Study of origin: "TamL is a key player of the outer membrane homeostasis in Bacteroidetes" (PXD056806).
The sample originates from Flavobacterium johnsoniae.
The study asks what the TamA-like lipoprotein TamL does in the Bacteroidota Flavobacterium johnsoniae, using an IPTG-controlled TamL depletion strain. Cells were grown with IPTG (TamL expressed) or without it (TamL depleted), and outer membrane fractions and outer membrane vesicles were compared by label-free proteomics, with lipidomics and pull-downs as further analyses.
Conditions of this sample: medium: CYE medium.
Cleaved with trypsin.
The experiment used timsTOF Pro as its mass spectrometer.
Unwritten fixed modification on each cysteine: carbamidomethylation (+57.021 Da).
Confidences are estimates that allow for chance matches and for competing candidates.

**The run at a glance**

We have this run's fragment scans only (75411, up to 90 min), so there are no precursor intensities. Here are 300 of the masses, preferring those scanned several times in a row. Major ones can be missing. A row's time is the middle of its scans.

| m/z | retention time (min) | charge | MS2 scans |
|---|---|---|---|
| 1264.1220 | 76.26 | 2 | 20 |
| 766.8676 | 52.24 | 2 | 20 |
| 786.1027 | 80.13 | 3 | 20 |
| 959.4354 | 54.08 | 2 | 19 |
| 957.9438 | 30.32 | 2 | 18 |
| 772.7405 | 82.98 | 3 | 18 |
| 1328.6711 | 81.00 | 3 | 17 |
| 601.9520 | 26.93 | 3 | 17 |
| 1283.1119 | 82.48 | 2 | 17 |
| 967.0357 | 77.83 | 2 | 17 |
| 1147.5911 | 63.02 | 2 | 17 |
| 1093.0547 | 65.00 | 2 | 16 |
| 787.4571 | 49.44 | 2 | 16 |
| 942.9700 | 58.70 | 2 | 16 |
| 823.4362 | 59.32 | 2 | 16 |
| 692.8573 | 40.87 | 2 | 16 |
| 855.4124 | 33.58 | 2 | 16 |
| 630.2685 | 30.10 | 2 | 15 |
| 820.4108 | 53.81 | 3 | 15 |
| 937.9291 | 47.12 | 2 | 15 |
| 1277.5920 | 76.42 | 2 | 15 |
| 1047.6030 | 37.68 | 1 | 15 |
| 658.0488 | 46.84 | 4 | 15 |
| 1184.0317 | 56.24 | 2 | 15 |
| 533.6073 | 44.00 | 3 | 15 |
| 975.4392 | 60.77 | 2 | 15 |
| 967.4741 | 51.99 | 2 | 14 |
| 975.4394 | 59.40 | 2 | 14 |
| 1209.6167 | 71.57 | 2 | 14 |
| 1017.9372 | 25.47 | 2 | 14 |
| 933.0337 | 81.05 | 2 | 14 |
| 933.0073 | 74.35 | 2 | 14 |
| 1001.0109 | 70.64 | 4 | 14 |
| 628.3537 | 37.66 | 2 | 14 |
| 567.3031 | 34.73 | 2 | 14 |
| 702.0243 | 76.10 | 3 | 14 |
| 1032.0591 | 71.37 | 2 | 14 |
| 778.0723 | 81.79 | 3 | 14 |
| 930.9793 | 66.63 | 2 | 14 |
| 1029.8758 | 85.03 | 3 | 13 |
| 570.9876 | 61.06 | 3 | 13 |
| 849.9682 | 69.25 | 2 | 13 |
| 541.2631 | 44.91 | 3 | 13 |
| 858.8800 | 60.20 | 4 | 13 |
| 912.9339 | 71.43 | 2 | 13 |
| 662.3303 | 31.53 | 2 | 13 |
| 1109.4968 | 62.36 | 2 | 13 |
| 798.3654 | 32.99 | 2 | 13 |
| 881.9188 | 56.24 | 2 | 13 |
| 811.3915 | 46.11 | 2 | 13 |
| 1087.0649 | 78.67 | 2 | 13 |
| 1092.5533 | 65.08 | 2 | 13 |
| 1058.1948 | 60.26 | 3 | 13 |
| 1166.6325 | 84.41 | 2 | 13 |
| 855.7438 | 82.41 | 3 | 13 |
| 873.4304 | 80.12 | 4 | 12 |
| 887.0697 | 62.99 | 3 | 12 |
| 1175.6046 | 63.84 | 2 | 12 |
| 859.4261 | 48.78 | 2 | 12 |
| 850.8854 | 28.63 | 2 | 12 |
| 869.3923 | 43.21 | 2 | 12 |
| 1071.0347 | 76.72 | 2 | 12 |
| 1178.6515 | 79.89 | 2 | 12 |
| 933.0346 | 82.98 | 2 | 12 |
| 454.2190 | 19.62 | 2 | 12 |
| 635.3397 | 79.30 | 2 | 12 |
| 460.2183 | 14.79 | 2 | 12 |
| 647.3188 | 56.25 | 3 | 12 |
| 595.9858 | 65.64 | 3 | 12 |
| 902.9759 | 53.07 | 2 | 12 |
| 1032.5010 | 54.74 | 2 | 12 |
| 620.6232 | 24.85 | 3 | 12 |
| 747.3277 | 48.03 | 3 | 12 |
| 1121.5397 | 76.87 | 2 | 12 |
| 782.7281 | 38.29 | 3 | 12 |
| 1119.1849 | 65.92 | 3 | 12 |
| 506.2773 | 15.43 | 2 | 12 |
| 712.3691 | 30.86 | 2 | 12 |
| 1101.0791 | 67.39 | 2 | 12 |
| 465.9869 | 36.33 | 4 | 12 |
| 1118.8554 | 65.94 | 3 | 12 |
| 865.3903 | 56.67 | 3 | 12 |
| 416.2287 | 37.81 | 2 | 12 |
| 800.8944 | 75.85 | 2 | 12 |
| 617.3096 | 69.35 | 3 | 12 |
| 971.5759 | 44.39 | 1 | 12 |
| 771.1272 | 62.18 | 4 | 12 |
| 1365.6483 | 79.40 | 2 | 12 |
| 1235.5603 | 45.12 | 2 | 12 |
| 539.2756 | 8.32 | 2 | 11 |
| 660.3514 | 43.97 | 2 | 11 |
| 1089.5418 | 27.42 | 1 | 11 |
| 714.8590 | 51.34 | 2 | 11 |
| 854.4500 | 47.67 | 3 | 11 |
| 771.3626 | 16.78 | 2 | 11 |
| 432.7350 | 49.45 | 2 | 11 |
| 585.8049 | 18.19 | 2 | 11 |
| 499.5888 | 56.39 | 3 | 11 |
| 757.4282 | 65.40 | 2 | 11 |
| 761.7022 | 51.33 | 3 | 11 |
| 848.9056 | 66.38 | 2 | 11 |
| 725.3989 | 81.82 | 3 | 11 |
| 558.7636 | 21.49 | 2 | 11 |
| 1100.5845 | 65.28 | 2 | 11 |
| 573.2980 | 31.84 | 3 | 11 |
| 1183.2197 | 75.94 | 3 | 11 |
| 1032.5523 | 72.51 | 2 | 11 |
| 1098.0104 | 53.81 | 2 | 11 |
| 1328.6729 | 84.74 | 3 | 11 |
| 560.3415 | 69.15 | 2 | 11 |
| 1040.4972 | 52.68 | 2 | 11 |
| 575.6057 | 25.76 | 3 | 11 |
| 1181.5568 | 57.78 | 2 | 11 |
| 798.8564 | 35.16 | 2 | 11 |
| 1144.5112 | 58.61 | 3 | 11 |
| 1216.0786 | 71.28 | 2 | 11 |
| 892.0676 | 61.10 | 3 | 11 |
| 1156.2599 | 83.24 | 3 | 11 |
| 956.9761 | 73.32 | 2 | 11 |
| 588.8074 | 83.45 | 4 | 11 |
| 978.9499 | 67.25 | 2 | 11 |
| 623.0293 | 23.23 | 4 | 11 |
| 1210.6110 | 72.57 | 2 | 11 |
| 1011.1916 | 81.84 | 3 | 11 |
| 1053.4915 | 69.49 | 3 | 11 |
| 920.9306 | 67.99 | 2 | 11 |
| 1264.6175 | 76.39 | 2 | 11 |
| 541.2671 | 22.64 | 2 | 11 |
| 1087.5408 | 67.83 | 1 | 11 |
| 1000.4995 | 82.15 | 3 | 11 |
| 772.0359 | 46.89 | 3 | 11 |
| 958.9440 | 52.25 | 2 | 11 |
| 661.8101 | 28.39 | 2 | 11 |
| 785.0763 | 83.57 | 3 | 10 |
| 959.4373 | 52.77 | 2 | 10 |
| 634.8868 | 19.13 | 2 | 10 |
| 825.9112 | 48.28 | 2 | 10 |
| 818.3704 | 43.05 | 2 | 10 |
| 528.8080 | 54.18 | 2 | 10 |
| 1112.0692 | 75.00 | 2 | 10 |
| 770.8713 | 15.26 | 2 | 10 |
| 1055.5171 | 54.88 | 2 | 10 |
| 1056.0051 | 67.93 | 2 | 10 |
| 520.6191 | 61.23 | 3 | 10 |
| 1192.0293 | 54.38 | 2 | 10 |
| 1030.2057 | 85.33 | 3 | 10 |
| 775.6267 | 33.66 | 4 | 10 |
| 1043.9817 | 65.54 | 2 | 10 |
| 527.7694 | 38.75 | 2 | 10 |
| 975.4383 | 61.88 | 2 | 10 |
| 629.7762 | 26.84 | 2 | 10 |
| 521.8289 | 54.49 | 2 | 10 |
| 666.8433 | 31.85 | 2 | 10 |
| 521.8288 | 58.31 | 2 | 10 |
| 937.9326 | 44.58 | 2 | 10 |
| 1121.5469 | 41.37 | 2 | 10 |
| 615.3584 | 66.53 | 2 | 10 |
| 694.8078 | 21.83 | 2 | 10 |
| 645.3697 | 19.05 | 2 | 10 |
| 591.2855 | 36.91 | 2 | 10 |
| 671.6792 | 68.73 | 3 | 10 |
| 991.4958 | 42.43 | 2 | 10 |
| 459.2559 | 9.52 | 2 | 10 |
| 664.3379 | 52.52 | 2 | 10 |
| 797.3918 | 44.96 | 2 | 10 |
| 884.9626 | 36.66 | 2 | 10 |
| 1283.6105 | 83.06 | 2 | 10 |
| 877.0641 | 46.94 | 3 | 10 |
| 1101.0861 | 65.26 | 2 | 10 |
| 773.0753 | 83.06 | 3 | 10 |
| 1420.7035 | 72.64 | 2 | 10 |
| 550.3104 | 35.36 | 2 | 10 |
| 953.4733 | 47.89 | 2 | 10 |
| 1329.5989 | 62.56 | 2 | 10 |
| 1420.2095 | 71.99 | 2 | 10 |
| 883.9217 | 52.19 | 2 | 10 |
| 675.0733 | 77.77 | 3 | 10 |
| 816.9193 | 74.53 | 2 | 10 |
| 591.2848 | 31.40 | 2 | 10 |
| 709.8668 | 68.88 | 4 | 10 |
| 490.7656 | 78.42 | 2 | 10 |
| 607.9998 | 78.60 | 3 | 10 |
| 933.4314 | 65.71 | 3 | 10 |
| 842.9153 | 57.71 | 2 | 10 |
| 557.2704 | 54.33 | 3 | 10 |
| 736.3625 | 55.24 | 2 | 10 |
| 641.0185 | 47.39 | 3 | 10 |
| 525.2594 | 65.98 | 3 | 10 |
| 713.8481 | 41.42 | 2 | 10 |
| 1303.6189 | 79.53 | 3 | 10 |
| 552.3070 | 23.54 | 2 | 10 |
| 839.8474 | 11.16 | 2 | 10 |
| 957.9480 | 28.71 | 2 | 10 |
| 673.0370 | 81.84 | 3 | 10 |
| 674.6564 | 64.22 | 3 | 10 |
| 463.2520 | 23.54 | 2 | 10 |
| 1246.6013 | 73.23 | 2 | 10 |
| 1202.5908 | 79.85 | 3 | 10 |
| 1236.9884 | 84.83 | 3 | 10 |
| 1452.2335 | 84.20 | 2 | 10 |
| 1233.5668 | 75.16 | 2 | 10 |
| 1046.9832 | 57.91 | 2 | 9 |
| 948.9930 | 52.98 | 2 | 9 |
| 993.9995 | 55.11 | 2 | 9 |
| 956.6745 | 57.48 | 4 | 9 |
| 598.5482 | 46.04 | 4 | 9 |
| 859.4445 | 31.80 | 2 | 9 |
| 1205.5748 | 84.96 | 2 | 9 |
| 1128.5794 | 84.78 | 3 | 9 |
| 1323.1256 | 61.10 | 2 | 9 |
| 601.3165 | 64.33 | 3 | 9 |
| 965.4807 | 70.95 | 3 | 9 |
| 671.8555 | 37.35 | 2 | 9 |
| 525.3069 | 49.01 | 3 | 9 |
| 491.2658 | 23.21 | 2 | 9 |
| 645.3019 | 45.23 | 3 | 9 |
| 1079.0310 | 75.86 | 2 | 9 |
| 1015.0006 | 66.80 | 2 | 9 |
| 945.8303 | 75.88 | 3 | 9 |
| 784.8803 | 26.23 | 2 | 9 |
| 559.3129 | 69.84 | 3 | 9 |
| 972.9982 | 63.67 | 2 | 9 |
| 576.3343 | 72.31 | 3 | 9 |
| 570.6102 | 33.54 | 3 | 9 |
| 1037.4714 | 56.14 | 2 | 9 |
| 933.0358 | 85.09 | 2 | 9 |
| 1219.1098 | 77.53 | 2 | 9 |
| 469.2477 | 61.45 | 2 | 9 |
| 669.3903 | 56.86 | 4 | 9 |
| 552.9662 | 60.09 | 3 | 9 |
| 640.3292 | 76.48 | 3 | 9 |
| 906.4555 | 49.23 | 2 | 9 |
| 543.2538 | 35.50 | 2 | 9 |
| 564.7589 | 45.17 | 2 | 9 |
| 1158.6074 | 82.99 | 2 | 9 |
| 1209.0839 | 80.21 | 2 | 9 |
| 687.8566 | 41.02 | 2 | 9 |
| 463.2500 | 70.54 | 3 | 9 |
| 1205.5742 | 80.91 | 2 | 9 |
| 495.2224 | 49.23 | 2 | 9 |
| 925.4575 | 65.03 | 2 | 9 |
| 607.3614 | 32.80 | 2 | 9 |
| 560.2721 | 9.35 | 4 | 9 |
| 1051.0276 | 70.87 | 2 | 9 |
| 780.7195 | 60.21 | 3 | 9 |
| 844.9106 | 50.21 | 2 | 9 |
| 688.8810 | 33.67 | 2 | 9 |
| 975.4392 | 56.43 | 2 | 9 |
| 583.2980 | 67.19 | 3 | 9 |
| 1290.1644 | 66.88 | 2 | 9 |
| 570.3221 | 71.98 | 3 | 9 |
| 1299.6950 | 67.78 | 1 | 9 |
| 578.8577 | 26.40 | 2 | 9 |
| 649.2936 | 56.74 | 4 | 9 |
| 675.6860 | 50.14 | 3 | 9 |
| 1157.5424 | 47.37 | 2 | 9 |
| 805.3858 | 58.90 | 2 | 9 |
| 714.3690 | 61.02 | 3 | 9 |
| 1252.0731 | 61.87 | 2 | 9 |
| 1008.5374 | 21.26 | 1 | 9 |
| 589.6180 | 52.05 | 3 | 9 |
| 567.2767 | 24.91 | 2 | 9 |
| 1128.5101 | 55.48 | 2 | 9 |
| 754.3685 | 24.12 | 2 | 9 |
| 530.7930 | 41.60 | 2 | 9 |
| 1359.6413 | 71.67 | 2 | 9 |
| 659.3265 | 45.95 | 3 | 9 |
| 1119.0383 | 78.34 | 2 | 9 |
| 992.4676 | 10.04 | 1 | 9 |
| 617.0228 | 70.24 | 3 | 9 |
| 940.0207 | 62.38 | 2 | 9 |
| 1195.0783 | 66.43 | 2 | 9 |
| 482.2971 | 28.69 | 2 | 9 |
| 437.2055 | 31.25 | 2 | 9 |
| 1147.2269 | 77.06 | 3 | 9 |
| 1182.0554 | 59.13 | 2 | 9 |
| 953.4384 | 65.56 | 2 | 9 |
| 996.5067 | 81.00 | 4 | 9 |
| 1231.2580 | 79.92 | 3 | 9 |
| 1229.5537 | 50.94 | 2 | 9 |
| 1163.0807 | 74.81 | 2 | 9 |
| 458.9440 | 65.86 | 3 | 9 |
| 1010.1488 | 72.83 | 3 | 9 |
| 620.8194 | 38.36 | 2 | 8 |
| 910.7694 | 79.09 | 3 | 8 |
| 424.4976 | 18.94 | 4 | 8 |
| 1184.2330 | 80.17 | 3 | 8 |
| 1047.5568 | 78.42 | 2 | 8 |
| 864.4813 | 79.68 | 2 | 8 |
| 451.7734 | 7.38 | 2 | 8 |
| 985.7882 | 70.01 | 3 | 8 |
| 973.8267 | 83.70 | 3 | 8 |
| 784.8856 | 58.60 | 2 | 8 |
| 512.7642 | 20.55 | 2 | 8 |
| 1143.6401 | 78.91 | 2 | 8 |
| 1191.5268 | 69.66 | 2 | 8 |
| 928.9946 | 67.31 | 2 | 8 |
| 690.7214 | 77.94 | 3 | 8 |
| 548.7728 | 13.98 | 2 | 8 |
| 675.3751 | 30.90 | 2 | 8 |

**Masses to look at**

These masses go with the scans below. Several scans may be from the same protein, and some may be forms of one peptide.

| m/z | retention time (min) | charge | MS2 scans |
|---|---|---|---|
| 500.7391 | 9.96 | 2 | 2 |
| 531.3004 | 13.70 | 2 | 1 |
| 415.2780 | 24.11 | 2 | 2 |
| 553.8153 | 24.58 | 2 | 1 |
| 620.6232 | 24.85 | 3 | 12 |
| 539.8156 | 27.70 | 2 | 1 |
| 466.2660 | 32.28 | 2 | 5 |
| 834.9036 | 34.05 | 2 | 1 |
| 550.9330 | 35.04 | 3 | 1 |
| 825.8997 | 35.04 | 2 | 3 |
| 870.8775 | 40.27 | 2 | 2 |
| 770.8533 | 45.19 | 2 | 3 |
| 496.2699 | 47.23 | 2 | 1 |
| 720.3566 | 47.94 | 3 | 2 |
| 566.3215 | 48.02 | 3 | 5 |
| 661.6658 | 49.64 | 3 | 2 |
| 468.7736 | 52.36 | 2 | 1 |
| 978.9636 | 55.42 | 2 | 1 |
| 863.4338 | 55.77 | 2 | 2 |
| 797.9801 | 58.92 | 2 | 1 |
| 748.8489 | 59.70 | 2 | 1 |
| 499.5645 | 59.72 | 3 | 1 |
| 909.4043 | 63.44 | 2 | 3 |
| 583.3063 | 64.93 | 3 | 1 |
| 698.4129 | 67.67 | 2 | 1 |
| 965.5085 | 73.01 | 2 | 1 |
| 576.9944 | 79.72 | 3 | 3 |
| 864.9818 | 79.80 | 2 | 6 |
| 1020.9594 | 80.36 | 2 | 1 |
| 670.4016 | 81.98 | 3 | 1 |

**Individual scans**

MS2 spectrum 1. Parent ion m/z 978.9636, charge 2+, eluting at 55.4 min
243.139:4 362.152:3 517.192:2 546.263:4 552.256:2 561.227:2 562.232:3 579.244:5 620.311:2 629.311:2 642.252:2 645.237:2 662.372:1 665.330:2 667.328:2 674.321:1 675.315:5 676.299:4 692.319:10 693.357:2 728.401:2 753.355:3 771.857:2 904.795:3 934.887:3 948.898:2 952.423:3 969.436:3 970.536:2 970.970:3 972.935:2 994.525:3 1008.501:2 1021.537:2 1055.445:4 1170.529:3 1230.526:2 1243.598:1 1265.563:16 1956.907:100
Peak identities: 561.227 b5-H2O+, 579.244 b5+, 674.321 b6-H2O+, 676.299 y6+, 692.319 b6+, 1055.445 y9+, 1265.563 y11+
Call: EATYNIPIYTDNEGNSR
Confidence in the match: 65%
Runners-up: nothing close

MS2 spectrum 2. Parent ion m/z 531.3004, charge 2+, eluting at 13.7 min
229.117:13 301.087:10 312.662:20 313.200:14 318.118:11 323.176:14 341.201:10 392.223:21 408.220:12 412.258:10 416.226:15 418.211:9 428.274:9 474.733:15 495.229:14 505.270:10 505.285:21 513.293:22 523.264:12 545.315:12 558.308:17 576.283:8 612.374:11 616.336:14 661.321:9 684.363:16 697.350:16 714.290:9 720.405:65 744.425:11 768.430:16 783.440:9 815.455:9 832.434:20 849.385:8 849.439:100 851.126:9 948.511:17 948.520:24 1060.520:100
Peak identities: 408.220 y3+, 416.226 y7-H2O++, 505.270 y4+, 616.336 y5-NH3+, 720.405 y6+, 768.430 b7+, 832.434 y7-NH3+, 849.439 y7+, 948.511 y8+
Call: IVESKPNKF
Confidence in the match: 99%
Runners-up: nothing close

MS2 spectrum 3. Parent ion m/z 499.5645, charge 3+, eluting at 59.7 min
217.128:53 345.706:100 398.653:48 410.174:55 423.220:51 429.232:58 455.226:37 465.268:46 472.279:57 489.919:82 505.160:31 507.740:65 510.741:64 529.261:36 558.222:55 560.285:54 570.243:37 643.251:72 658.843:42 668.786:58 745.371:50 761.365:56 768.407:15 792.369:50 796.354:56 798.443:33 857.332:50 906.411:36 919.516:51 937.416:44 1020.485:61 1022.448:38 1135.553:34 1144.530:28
Peak identities: 423.220 y3+, 510.741 y8++, 560.285 y4+, 792.369 y6+, 906.411 y7+, 937.416 b8+
Call: TDFINNMTHEFK
Confidence in the match: 90%
Runners-up: nothing close

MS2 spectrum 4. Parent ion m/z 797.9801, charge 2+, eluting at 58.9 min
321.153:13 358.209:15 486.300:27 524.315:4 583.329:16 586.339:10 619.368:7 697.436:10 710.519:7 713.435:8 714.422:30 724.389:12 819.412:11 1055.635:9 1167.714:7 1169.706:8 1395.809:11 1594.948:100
Peak identities: 358.209 y3+, 486.300 y4+, 524.315 b5-NH3+, 583.329 y5-NH3+, 619.368 b11++, 713.435 y6+, 1167.714 y10+, 1395.809 y12+, 1594.948 parent+
Call: AKDILLEVLNKNPK
Confidence in the match: 90%
Runners-up: nothing close

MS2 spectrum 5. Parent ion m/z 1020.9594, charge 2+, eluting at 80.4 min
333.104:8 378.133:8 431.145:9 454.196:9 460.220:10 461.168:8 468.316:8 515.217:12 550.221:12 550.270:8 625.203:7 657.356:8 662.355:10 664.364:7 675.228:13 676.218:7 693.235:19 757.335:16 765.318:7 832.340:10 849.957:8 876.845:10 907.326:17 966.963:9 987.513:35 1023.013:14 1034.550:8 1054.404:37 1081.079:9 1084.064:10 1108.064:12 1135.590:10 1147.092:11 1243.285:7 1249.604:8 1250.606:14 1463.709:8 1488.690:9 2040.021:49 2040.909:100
Peak identities: 431.145 b4+, 460.220 y4-H2O+, 662.355 y6+, 675.228 b6-H2O+, 693.235 b6+, 907.326 b8+, 987.513 y9+, 1054.404 b9+, 1249.604 y11+, 1463.709 y13+, 2040.909 parent+
Call: AEDDFDVDFPVEIAEMAK
Confidence in the match: 90%
Runners-up: nothing close

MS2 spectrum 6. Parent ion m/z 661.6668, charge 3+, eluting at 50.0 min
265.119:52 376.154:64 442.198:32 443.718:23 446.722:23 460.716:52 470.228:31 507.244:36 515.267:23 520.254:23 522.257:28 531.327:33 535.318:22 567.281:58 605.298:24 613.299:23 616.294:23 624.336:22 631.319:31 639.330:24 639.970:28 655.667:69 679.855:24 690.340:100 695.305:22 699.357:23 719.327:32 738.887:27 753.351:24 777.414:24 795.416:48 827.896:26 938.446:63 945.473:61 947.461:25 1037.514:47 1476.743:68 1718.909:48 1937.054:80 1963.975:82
Peak identities: 265.119 b2+, 376.154 b3-H2O+, 507.244 b4+, 655.667 parent-H2O+++, 679.855 y12-NH3++, 719.327 b6-H2O+, 738.887 y13++, 753.351 b13-NH3++, 795.416 y14++, 947.461 b8-NH3+, 1476.743 y13+, 1718.909 y15+
Call: YTEITEVKDTNLDSLNK
Confidence in the match: 60%
Runners-up: nothing close
Likely also present: TKETTEFTVNGQDALATR, charge 3, m/z 661.33; its peaks: 531.327 y5+, 938.446 b8+, 945.473 y9+, 1037.514 b9+

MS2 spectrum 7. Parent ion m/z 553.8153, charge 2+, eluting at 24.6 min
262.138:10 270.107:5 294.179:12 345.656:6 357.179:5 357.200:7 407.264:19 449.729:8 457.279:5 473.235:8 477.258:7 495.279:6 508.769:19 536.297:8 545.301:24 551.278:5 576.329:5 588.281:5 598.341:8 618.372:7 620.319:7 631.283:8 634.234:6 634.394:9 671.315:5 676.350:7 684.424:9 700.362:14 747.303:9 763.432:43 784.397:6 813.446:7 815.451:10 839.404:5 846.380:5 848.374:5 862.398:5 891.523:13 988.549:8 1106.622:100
Peak identities: 294.179 y2+, 357.179 int(ENI), 407.264 y3+, 473.235 b4+, 545.301 parent-NH3++, 634.394 y5+, 700.362 b6+, 763.432 y6+, 813.446 b7+, 891.523 y7+, 988.549 y8-NH3+, 1106.622 parent+
Call: TNKENIIFK
Confidence in the match: 99%
Runners-up: nothing close

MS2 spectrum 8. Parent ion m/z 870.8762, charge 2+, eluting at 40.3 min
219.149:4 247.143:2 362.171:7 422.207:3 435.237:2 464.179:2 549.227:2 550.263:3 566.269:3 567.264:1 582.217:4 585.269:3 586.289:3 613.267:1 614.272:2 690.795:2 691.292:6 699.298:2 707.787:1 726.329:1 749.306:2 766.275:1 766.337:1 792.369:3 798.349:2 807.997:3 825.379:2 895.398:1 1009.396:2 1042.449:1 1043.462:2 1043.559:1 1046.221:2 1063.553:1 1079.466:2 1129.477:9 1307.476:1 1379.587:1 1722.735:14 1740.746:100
Peak identities: 219.149 a2+, 247.143 b2+, 362.171 b3+, 435.237 y3+, 550.263 y4+, 699.298 b6+, 749.306 y6-NH3+, 766.337 y6+, 895.398 y7-H2O+, 1042.449 y8+, 1129.477 y9+, 1379.587 y11+, 1740.746 parent+
Call: FVDSYSEFTDDKCK
Confidence in the match: 99%
Runners-up: nothing close

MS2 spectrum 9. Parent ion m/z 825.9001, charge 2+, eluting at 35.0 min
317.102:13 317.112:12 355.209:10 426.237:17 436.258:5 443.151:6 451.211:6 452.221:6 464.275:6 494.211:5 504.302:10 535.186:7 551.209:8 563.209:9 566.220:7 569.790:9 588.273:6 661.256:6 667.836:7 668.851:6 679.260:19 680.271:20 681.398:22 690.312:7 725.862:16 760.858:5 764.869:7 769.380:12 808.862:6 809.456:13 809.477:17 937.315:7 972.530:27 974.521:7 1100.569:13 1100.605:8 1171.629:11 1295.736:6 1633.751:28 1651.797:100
Peak identities: 317.112 b3+, 355.209 y3+, 551.209 b5+, 661.256 b6-H2O+, 667.836 y12++, 679.260 b6+, 681.398 y7+, 809.456 y8+, 972.530 y9+, 1100.569 y10+, 1171.629 y11+
Call: NSDYAQYQAAIAAHK
Confidence in the match: 99%
Runners-up: nothing close

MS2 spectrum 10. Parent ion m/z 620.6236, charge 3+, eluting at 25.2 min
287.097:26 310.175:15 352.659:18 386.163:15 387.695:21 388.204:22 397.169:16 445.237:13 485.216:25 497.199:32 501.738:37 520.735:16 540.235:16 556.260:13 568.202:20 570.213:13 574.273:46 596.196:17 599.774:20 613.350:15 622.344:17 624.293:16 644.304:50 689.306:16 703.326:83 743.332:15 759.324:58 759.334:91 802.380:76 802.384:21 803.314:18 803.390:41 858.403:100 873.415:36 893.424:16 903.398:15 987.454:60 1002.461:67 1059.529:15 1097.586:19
Peak identities: 287.097 int(DGN), 310.175 y2+, 388.204 b3+, 445.237 b4+, 485.216 y8-H2O++, 501.738 b9++, 520.735 y9-H2O++, 556.260 b5-H2O+, 574.273 b5+, 599.774 b11-H2O++, 644.304 y5+, 703.326 b6+, 759.334 y6+, 802.384 b7+, 858.403 y7+, 873.415 b8+, 987.454 y8+, 1002.461 b9+
Call: LHHGEEVAEVDGNYYK
Confidence in the match: 99%
Runners-up: nothing close

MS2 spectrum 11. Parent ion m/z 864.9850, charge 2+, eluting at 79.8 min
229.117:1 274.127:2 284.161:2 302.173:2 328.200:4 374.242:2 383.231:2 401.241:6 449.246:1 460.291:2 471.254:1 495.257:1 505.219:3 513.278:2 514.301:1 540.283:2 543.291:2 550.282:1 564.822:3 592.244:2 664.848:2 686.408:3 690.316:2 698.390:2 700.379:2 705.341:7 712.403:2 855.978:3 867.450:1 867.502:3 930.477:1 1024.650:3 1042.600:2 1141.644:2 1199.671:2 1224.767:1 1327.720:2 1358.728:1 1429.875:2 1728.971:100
Peak identities: 284.161 b3-H2O+, 302.173 b3+, 328.200 y3-H2O+, 383.231 b4-H2O+, 401.241 b4+, 513.278 y9-NH3++, 686.408 y6+, 855.978 parent-NH3++, 1042.600 y9+, 1141.644 y10+, 1327.720 y12+
Call: TSLVEGVENILNLQAK isolated at M+1
Confidence in the match: 80%
Runners-up: nothing close

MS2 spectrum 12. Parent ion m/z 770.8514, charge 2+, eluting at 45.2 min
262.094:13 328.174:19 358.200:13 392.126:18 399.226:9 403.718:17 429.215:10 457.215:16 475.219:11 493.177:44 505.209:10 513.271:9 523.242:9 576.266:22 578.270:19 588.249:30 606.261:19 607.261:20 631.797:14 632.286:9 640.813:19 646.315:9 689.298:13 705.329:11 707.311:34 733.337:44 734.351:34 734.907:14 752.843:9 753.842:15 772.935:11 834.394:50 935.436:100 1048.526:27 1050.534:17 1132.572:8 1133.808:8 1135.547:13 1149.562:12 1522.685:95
Peak identities: 392.126 b3+, 475.219 int(EMTL), 493.177 b4+, 513.271 y4-H2O+, 588.249 b5-H2O+, 606.261 b5+, 631.797 y11-H2O++, 632.286 y11-NH3++, 640.813 y11++, 646.315 y5+, 689.298 b6-H2O+, 705.329 y12++, 707.311 b6+, 733.337 y6+, 834.394 y7+, 935.436 y8+, 1048.526 y9+, 1149.562 y10+
Call: MEMTLTTSDEQVR
Confidence in the match: 99%
Runners-up: nothing close

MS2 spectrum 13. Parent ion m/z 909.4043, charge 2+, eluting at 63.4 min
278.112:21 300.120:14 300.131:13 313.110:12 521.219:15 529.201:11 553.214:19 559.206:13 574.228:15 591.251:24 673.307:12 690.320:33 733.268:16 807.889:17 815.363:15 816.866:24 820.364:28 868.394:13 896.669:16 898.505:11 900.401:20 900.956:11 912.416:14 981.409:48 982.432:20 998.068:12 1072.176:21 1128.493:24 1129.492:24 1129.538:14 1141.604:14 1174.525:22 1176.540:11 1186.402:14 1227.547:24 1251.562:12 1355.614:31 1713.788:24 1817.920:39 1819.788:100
Peak identities: 300.131 b3+, 574.228 b6-NH3+, 591.251 b6+, 673.307 b7-NH3+, 690.320 b7+, 816.866 y14++, 820.364 b8-NH3+, 900.401 parent-H2O++, 981.409 y8+, 1128.493 y9+, 1129.492 y9+ isotope, 1227.547 y10+, 1355.614 y12+
Call: NANYGAVFSETLEDCK
Confidence in the match: 90%
Runners-up: nothing close

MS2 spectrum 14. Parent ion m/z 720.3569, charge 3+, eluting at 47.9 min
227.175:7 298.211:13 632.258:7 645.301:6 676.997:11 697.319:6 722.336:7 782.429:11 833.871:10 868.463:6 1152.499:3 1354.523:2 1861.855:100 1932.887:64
Peak identities: none made
Call: no peptide assigned

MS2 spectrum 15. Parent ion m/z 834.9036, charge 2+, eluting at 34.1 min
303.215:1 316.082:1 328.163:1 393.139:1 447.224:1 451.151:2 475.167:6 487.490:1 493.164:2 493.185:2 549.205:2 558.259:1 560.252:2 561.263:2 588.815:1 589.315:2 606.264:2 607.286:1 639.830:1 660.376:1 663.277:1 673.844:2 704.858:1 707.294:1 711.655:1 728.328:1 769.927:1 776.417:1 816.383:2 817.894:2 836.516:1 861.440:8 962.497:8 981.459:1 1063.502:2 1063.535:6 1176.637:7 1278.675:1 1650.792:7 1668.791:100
Compared with scan 12, the neutral mass is about 128.10 Da heavier. Shared peaks include that scan's b4+ and b5+. Shifted by that mass, divided by the ion's charge: scan 12's y6+ to 861.440 (y7+ here), y7+ to 962.497 (y8+ here), y8+ to 1063.535 (y9+ here), y9+ to 1176.637 (y10+ here), y11++ to 704.858 (y12++ here).
Peak identities: 303.215 y2+, 475.167 b4-H2O+, 493.185 b4+, 588.815 y10++, 589.315 y10++ isotope, 606.264 b5+, 704.858 y12++, 861.440 y7+, 962.497 y8+, 1063.535 y9+, 1176.637 y10+, 1668.791 parent+
Call: MEMTLTTSDEQVRK
Confidence in the match: 90%
Runners-up: nothing close

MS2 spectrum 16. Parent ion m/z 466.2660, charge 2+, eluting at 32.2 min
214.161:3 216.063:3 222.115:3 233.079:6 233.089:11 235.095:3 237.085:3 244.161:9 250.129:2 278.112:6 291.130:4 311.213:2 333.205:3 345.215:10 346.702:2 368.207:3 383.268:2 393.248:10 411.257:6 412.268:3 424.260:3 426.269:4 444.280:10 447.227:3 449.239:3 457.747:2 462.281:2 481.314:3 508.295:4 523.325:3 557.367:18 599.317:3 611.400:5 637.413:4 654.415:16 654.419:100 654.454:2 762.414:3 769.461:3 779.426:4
Peak identities: 244.161 y2+, 278.112 b2+, 345.215 y3+, 411.257 int(PLVT), 426.269 y4-H2O+, 444.280 y4+, 457.747 parent-NH3++, 557.367 y5+, 654.419 y6+
Call: YNPLVTPK
Confidence in the match: 80%
Runners-up: nothing close

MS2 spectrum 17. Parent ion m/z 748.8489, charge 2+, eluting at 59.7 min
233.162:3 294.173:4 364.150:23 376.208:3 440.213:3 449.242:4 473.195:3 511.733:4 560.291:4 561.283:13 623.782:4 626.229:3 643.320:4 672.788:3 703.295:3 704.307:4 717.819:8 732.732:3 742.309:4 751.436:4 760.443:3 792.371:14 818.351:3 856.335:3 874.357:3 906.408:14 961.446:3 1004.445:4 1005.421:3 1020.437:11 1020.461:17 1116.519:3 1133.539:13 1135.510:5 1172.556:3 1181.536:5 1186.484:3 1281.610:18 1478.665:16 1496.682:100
Same neutral mass as scan 3, at another charge and at about the same time. Shared peaks include that scan's y4+, y6+ and y7+.
Peak identities: 364.150 b3+, 560.291 y4+, 643.320 y5-H2O+, 792.371 y6+, 818.351 b7-H2O+, 906.408 y7+, 1020.461 y8+, 1116.519 y9-NH3+, 1133.539 y9+, 1186.484 b10-NH3+, 1496.682 parent+
Call: TDFINNMTHEFK
Confidence in the match: 90%
Runners-up: nothing close

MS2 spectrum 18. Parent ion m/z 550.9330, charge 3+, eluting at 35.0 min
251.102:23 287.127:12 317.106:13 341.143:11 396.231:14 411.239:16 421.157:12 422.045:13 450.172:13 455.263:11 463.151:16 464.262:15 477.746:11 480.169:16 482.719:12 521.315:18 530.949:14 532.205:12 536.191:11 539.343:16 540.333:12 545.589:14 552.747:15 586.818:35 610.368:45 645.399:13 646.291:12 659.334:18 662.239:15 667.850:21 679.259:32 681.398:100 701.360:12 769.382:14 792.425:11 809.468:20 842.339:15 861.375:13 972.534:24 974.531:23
The same neutral mass as scan 9, at another charge and at about the same time. Shared peaks include that scan's b3+, b6+, y7+, y8+, y9+ and y12++.
Peak identities: 317.106 b3+, 463.151 b4-NH3+, 480.169 b4+, 610.368 y6+, 659.334 y12-NH3++, 662.239 b6-NH3+, 667.850 y12++, 679.259 b6+, 681.398 y7+, 792.425 y8-NH3+, 809.468 y8+, 842.339 b7+, 972.534 y9+
Call: NSDYAQYQAAIAAHK
Confidence in the match: 90%
Runners-up: nothing close

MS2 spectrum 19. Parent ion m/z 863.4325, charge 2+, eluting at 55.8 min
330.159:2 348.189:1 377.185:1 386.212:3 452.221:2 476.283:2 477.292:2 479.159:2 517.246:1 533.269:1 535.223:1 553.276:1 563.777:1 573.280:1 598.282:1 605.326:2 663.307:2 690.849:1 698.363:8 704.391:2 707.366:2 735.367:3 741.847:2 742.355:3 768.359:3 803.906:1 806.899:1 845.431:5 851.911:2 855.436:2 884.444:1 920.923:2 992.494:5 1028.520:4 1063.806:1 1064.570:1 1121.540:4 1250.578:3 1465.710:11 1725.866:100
Peak identities: 348.189 b3+, 386.212 y3+, 476.283 b4+, 605.326 b5+, 698.363 y6+, 806.899 y13++, 845.431 y7+, 992.494 y8+, 1028.520 b8+, 1121.540 y9+, 1250.578 y10+, 1465.710 y12+, 1725.866 parent+
Call: LFSKEEFFPNTPNR
Confidence in the match: 99%
Runners-up: nothing close

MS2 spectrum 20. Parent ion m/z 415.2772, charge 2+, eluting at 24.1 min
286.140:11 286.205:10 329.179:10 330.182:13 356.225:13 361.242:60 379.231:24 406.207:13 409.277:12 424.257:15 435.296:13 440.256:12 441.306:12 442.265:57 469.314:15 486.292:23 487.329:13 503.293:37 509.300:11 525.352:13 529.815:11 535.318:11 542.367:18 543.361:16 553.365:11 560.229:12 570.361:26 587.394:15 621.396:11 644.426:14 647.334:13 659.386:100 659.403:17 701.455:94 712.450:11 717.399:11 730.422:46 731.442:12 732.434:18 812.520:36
Peak identities: 356.225 b4+, 361.242 y3+, 441.306 int(IITL), 469.314 b5+, 542.367 a6+, 570.361 b6+, 644.426 y6+, 701.455 y7+
Call: KGGIITLK
Confidence in the match: 75%
Runners-up: nothing close

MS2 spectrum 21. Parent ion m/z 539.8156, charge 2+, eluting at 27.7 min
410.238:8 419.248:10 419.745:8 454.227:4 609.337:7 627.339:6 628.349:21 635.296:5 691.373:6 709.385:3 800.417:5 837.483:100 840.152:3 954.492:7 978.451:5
Peak identities: 410.238 y7-H2O++, 419.248 y7++, 609.337 y5-H2O+, 627.339 y5+, 691.373 int(PITEHL), 837.483 y7+
Call: LQPITEHLK
Confidence in the match: 90%
Runners-up: nothing close

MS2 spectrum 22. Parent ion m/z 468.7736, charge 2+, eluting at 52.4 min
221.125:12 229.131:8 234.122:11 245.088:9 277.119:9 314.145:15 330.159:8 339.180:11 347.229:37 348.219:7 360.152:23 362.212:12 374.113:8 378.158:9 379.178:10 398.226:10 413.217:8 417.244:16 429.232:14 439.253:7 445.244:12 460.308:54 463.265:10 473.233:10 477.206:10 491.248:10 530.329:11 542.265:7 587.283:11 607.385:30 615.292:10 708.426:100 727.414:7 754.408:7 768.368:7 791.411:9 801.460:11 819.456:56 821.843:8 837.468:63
Peak identities: 330.159 b3+, 347.229 y3+, 460.308 y4+, 491.248 int(ETFL), 607.385 y5+, 708.426 y6+, 819.456 y7-H2O+, 837.468 y7+
Call: VETFLLSK
Confidence in the match: 99%
Runners-up: nothing close

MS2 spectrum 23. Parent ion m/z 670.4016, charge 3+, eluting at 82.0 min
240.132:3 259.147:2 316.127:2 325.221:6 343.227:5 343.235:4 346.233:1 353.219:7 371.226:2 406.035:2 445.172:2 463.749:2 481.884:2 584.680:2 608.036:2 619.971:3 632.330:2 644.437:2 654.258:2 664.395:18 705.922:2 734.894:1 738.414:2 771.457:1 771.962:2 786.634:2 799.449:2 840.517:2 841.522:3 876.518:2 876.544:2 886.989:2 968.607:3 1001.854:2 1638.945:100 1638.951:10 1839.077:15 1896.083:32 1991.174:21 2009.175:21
Peak identities: 240.132 b3-H2O+, 325.221 int(KPV), 343.235 a4+, 353.219 b4-H2O+, 371.226 b4+, 445.172 int(PMSE), 584.680 y16+++, 664.395 parent-H2O+++, 705.922 y13++, 771.457 y14++, 771.962 y14++ isotope, 840.517 y8+, 876.518 y16++, 968.607 y9+, 1638.951 y15+, 1839.077 y17+, 1896.083 y18+, 2009.175 parent+
Call: LGSLPMSEILKPVIALAEK
Confidence in the match: 90%
Runners-up: nothing close

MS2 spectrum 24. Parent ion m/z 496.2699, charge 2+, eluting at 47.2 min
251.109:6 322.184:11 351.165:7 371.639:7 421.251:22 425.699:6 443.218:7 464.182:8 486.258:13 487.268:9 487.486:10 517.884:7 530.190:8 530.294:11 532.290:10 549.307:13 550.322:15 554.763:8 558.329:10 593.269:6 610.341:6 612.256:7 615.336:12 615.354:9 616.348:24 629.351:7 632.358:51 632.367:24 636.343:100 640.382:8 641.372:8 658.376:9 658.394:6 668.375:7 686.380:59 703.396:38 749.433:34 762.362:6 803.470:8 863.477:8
Peak identities: 322.184 y2+, 421.251 y3+, 443.218 b5+, 487.268 parent-H2O++, 532.290 y4-NH3+, 549.307 y4+, 636.343 y5+, 749.433 y6+, 863.477 y7+
Call: GANLSQVFR
Confidence in the match: 99%
Runners-up: nothing close

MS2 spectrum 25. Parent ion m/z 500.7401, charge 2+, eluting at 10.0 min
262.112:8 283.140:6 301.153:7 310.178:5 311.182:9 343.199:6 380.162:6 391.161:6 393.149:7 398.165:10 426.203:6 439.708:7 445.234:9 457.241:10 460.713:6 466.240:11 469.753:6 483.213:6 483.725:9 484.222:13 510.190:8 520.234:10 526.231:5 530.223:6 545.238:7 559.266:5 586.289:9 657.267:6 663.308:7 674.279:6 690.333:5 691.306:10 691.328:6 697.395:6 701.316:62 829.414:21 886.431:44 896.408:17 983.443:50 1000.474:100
Peak identities: 283.140 b3-NH3+, 301.153 int(GKD), 310.178 y2+, 398.165 b4-NH3+, 457.241 y3+, 526.231 b5-H2O+, 586.289 y4+, 663.308 a6+, 674.279 b6-NH3+, 691.306 b6+, 701.316 y5+, 829.414 y6+, 886.431 y7+, 1000.474 parent+
Call: NGKDEFYK
Confidence in the match: 99%
Runners-up: nothing close

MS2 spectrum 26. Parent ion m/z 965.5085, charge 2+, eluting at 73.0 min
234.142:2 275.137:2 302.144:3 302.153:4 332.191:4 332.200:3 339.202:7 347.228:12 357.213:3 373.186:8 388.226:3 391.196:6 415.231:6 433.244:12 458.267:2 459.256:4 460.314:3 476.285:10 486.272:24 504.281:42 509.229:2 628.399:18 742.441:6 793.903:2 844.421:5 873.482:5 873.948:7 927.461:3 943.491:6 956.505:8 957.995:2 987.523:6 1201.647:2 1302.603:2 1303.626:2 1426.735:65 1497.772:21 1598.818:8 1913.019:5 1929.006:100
Peak identities: 234.142 y2+, 332.200 b3+, 347.228 y3+, 391.196 int(AFTA), 415.231 b4-H2O+, 433.244 b4+, 460.314 y4+, 476.285 a5+, 486.272 b5-H2O+, 504.281 b5+, 628.399 y6+, 742.441 y7+, 844.421 b8+, 873.482 y8+, 943.491 b9+, 956.505 parent-H2O++, 987.523 y9+, 1302.603 b12+, 1426.735 y13+, 1497.772 y14+, 1598.818 y15+
Call: LAFTAPENVNMNPAILSK
Confidence in the match: 99%
Runners-up: nothing close

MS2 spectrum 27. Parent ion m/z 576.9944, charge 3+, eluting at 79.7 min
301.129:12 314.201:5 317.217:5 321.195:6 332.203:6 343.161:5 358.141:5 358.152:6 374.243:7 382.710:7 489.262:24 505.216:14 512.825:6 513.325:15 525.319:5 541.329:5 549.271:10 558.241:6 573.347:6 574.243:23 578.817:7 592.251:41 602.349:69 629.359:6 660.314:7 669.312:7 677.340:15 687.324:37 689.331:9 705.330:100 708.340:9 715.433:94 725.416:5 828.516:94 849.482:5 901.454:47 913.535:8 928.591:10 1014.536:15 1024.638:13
Peak identities: 301.129 b2+, 317.217 y3+, 343.161 int(IDGG), 358.152 b3+, 374.243 y4+, 489.262 y5+, 505.216 b4+, 512.825 y10++, 574.243 b5-H2O+, 592.251 b5+, 602.349 y6+, 677.340 a6+, 687.324 b6-H2O+, 705.330 b6+, 715.433 y7+, 828.516 y8+, 901.454 b8+, 1014.536 b9+, 1024.638 y10+
Call: HYGFSLPVILIDGGLK
Confidence in the match: 99%
Runners-up: nothing close

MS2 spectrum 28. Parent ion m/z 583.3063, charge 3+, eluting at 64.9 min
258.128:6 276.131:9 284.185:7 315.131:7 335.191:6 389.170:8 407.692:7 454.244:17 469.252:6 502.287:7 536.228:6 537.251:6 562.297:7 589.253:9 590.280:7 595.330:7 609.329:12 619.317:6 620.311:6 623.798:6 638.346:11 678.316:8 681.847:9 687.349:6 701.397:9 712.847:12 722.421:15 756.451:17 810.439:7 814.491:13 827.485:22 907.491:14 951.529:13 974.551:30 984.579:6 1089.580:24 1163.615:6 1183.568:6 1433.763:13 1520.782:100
Peak identities: 638.346 y11++, 756.451 y6+, 827.485 y7+, 974.551 y8+, 1089.580 y9+, 1433.763 y13+, 1520.782 y14+
Call: NLSASSVDFAVRPWAK
Confidence in the match: 90%
Runners-up: nothing close

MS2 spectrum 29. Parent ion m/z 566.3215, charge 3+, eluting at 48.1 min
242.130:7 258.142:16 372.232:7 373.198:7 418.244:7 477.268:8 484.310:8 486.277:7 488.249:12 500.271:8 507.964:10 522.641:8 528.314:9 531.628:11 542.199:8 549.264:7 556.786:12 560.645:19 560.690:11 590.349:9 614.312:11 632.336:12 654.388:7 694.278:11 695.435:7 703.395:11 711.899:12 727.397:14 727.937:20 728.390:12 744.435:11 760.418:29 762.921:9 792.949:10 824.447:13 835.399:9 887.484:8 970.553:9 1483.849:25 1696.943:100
Peak identities: 258.142 y2-NH3+, 477.268 y8-NH3++, 484.310 int(KEIL), 500.271 int(EKEI), 560.645 parent-NH3+++, 590.349 y10-NH3++, 614.312 b5+, 654.388 b11++, 711.899 b12++, 727.397 b6+, 760.418 y6+, 824.447 b7+, 970.553 y8+, 1696.943 parent+
Call: NEKEILPIKELDQK
Confidence in the match: 99%
Runners-up: nothing close

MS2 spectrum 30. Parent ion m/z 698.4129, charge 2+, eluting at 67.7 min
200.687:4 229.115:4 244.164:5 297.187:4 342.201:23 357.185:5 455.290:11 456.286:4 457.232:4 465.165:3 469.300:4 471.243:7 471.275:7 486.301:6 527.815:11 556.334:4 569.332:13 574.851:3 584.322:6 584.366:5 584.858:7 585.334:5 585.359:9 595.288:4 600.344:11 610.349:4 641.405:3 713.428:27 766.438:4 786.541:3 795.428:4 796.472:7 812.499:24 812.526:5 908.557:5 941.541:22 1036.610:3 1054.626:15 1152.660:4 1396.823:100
Peak identities: 229.115 b2+, 244.164 y2+, 342.201 b3+, 357.185 int(NKN), 455.290 b4+, 469.300 int(ILLE), 471.275 y8++, 486.301 y4+, 527.815 y9++, 556.334 a5+, 584.322 b5+, 584.366 y10++, 600.344 y5+, 713.428 y6+, 796.472 b7+, 812.499 y7+, 941.541 y8+, 1036.610 y9-H2O+, 1054.626 y9+, 1152.660 b10+
Call: DILLEVLNKNPK
Confidence in the match: 99%
Runners-up: nothing close

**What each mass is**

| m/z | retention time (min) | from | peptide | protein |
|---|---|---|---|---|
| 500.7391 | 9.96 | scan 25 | NGKDEFYK | Glutathione hydrolase proenzyme (A5FBB1) |
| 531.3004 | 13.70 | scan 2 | IVESKPNKF | Major facilitator superfamily MFS_1 (A5FCT7) |
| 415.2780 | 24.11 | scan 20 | KGGIITLK (uncertain) | Glutathione hydrolase proenzyme (A5FBB1), if the peptide is right |
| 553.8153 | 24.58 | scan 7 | TNKENIIFK | beta-N-acetylhexosaminidase (A5FAE4) |
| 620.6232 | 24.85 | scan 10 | LHHGEEVAEVDGNYYK | atpB |
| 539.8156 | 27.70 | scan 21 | LQPITEHLK | Major facilitator superfamily MFS_1 (A5FCT7) |
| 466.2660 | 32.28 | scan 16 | YNPLVTPK (uncertain) | - |
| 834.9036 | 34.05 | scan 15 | MEMTLTTSDEQVRK | Cytochrome c oxidase subunit 3 (A0A1M5G4Y6) |
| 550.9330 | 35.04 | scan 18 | NSDYAQYQAAIAAHK | Efflux transporter, RND family, MFP subunit (A5FBW7) |
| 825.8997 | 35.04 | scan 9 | NSDYAQYQAAIAAHK | Efflux transporter, RND family, MFP subunit (A5FBW7) |
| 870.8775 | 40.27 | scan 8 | FVDSYSEFTDDKCK | Hypothetical lipoprotein (A5FJI1) |
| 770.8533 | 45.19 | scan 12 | MEMTLTTSDEQVR | Cytochrome c oxidase subunit 3 (A0A1M5G4Y6) |
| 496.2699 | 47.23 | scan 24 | GANLSQVFR | RagB/SusD domain protein (A5FCG9) |
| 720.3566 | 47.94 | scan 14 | not assigned | - |
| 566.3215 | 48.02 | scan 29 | NEKEILPIKELDQK | beta-N-acetylhexosaminidase (A5FAE4) |
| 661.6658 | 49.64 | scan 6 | YTEITEVKDTNLDSLNK (uncertain) | beta-N-acetylhexosaminidase (A5FAE4), if the peptide is right |
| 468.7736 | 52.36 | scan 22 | VETFLLSK | Efflux transporter, RND family, MFP subunit (A5FBW7) |
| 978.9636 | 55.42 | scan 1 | EATYNIPIYTDNEGNSR (uncertain) | histidine kinase (A5FE88), if the peptide is right |
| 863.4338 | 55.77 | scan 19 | LFSKEEFFPNTPNR | nuoH |
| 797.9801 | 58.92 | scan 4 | AKDILLEVLNKNPK | Small conductance mechanosensitive channel (A0A1M5G3S5) |
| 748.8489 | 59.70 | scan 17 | TDFINNMTHEFK | histidine kinase (A5FE88) |
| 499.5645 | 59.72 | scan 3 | TDFINNMTHEFK | histidine kinase (A5FE88) |
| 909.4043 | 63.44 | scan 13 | NANYGAVFSETLEDCK | Small conductance mechanosensitive channel (A0A1M5G3S5) |
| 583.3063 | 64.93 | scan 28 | NLSASSVDFAVRPWAK | Small conductance mechanosensitive channel (A0A1M5G3S5) |
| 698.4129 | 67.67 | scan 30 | DILLEVLNKNPK | Small conductance mechanosensitive channel (A0A1M5G3S5) |
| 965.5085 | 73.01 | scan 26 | LAFTAPENVNMNPAILSK | beta-N-acetylhexosaminidase (A5FAE4) |
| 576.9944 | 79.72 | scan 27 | HYGFSLPVILIDGGLK | atpB |
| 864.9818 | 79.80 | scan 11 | TSLVEGVENILNLQAK isolated at M+1 (uncertain) | Ferritin (A5FM49), if the peptide is right |
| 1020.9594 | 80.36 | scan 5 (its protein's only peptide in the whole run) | AEDDFDVDFPVEIAEMAK | Uncharacterized protein (A5FFX1) (rests on one peptide) |
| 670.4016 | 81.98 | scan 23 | LGSLPMSEILKPVIALAEK | Glutathione hydrolase proenzyme (A5FBB1) |

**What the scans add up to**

- Scans 2 and 21: 2 peptides of Major facilitator superfamily MFS_1 (Fjoh_3965, A5FCT7). These scans cover residues 192-200 and 405-413 of its 413 residues.
- Scans 4, 13, 28 and 30: 4 peptides of Small conductance mechanosensitive channel (SAMN05444388_101239, A0A1M5G3S5). These scans cover residues 196-209 and 222-253 of its 270 residues.
- Scans 7, 26 and 29: 3 peptides of beta-N-acetylhexosaminidase (Fjoh_4819, A5FAE4). These scans cover residues 433-446, 597-614 and 704-712 of its 997 residues. Scan 6 may belong here too.
- Scans 9, 18 and 22: 2 peptides of Efflux transporter, RND family, MFP subunit (Fjoh_4286, A5FBW7). These scans cover residues 37-44 and 149-163 of its 361 residues.
- Scans 10 and 27: 2 peptides of ATP synthase subunit a (atpB, A5FL30). These scans cover residues 89-104 and 111-126 of its 391 residues.
- Scans 12 and 15: 2 peptides of Cytochrome c oxidase subunit 3 (SAMN05444388_101255, A0A1M5G4Y6). These scans cover residues 1-14 of its 195 residues.
- Scans 23 and 25: 2 peptides of Glutathione hydrolase proenzyme (Fjoh_4506, A5FBB1). These scans cover residues 143-161 and 215-222 of its 560 residues. Scan 20 may belong here too.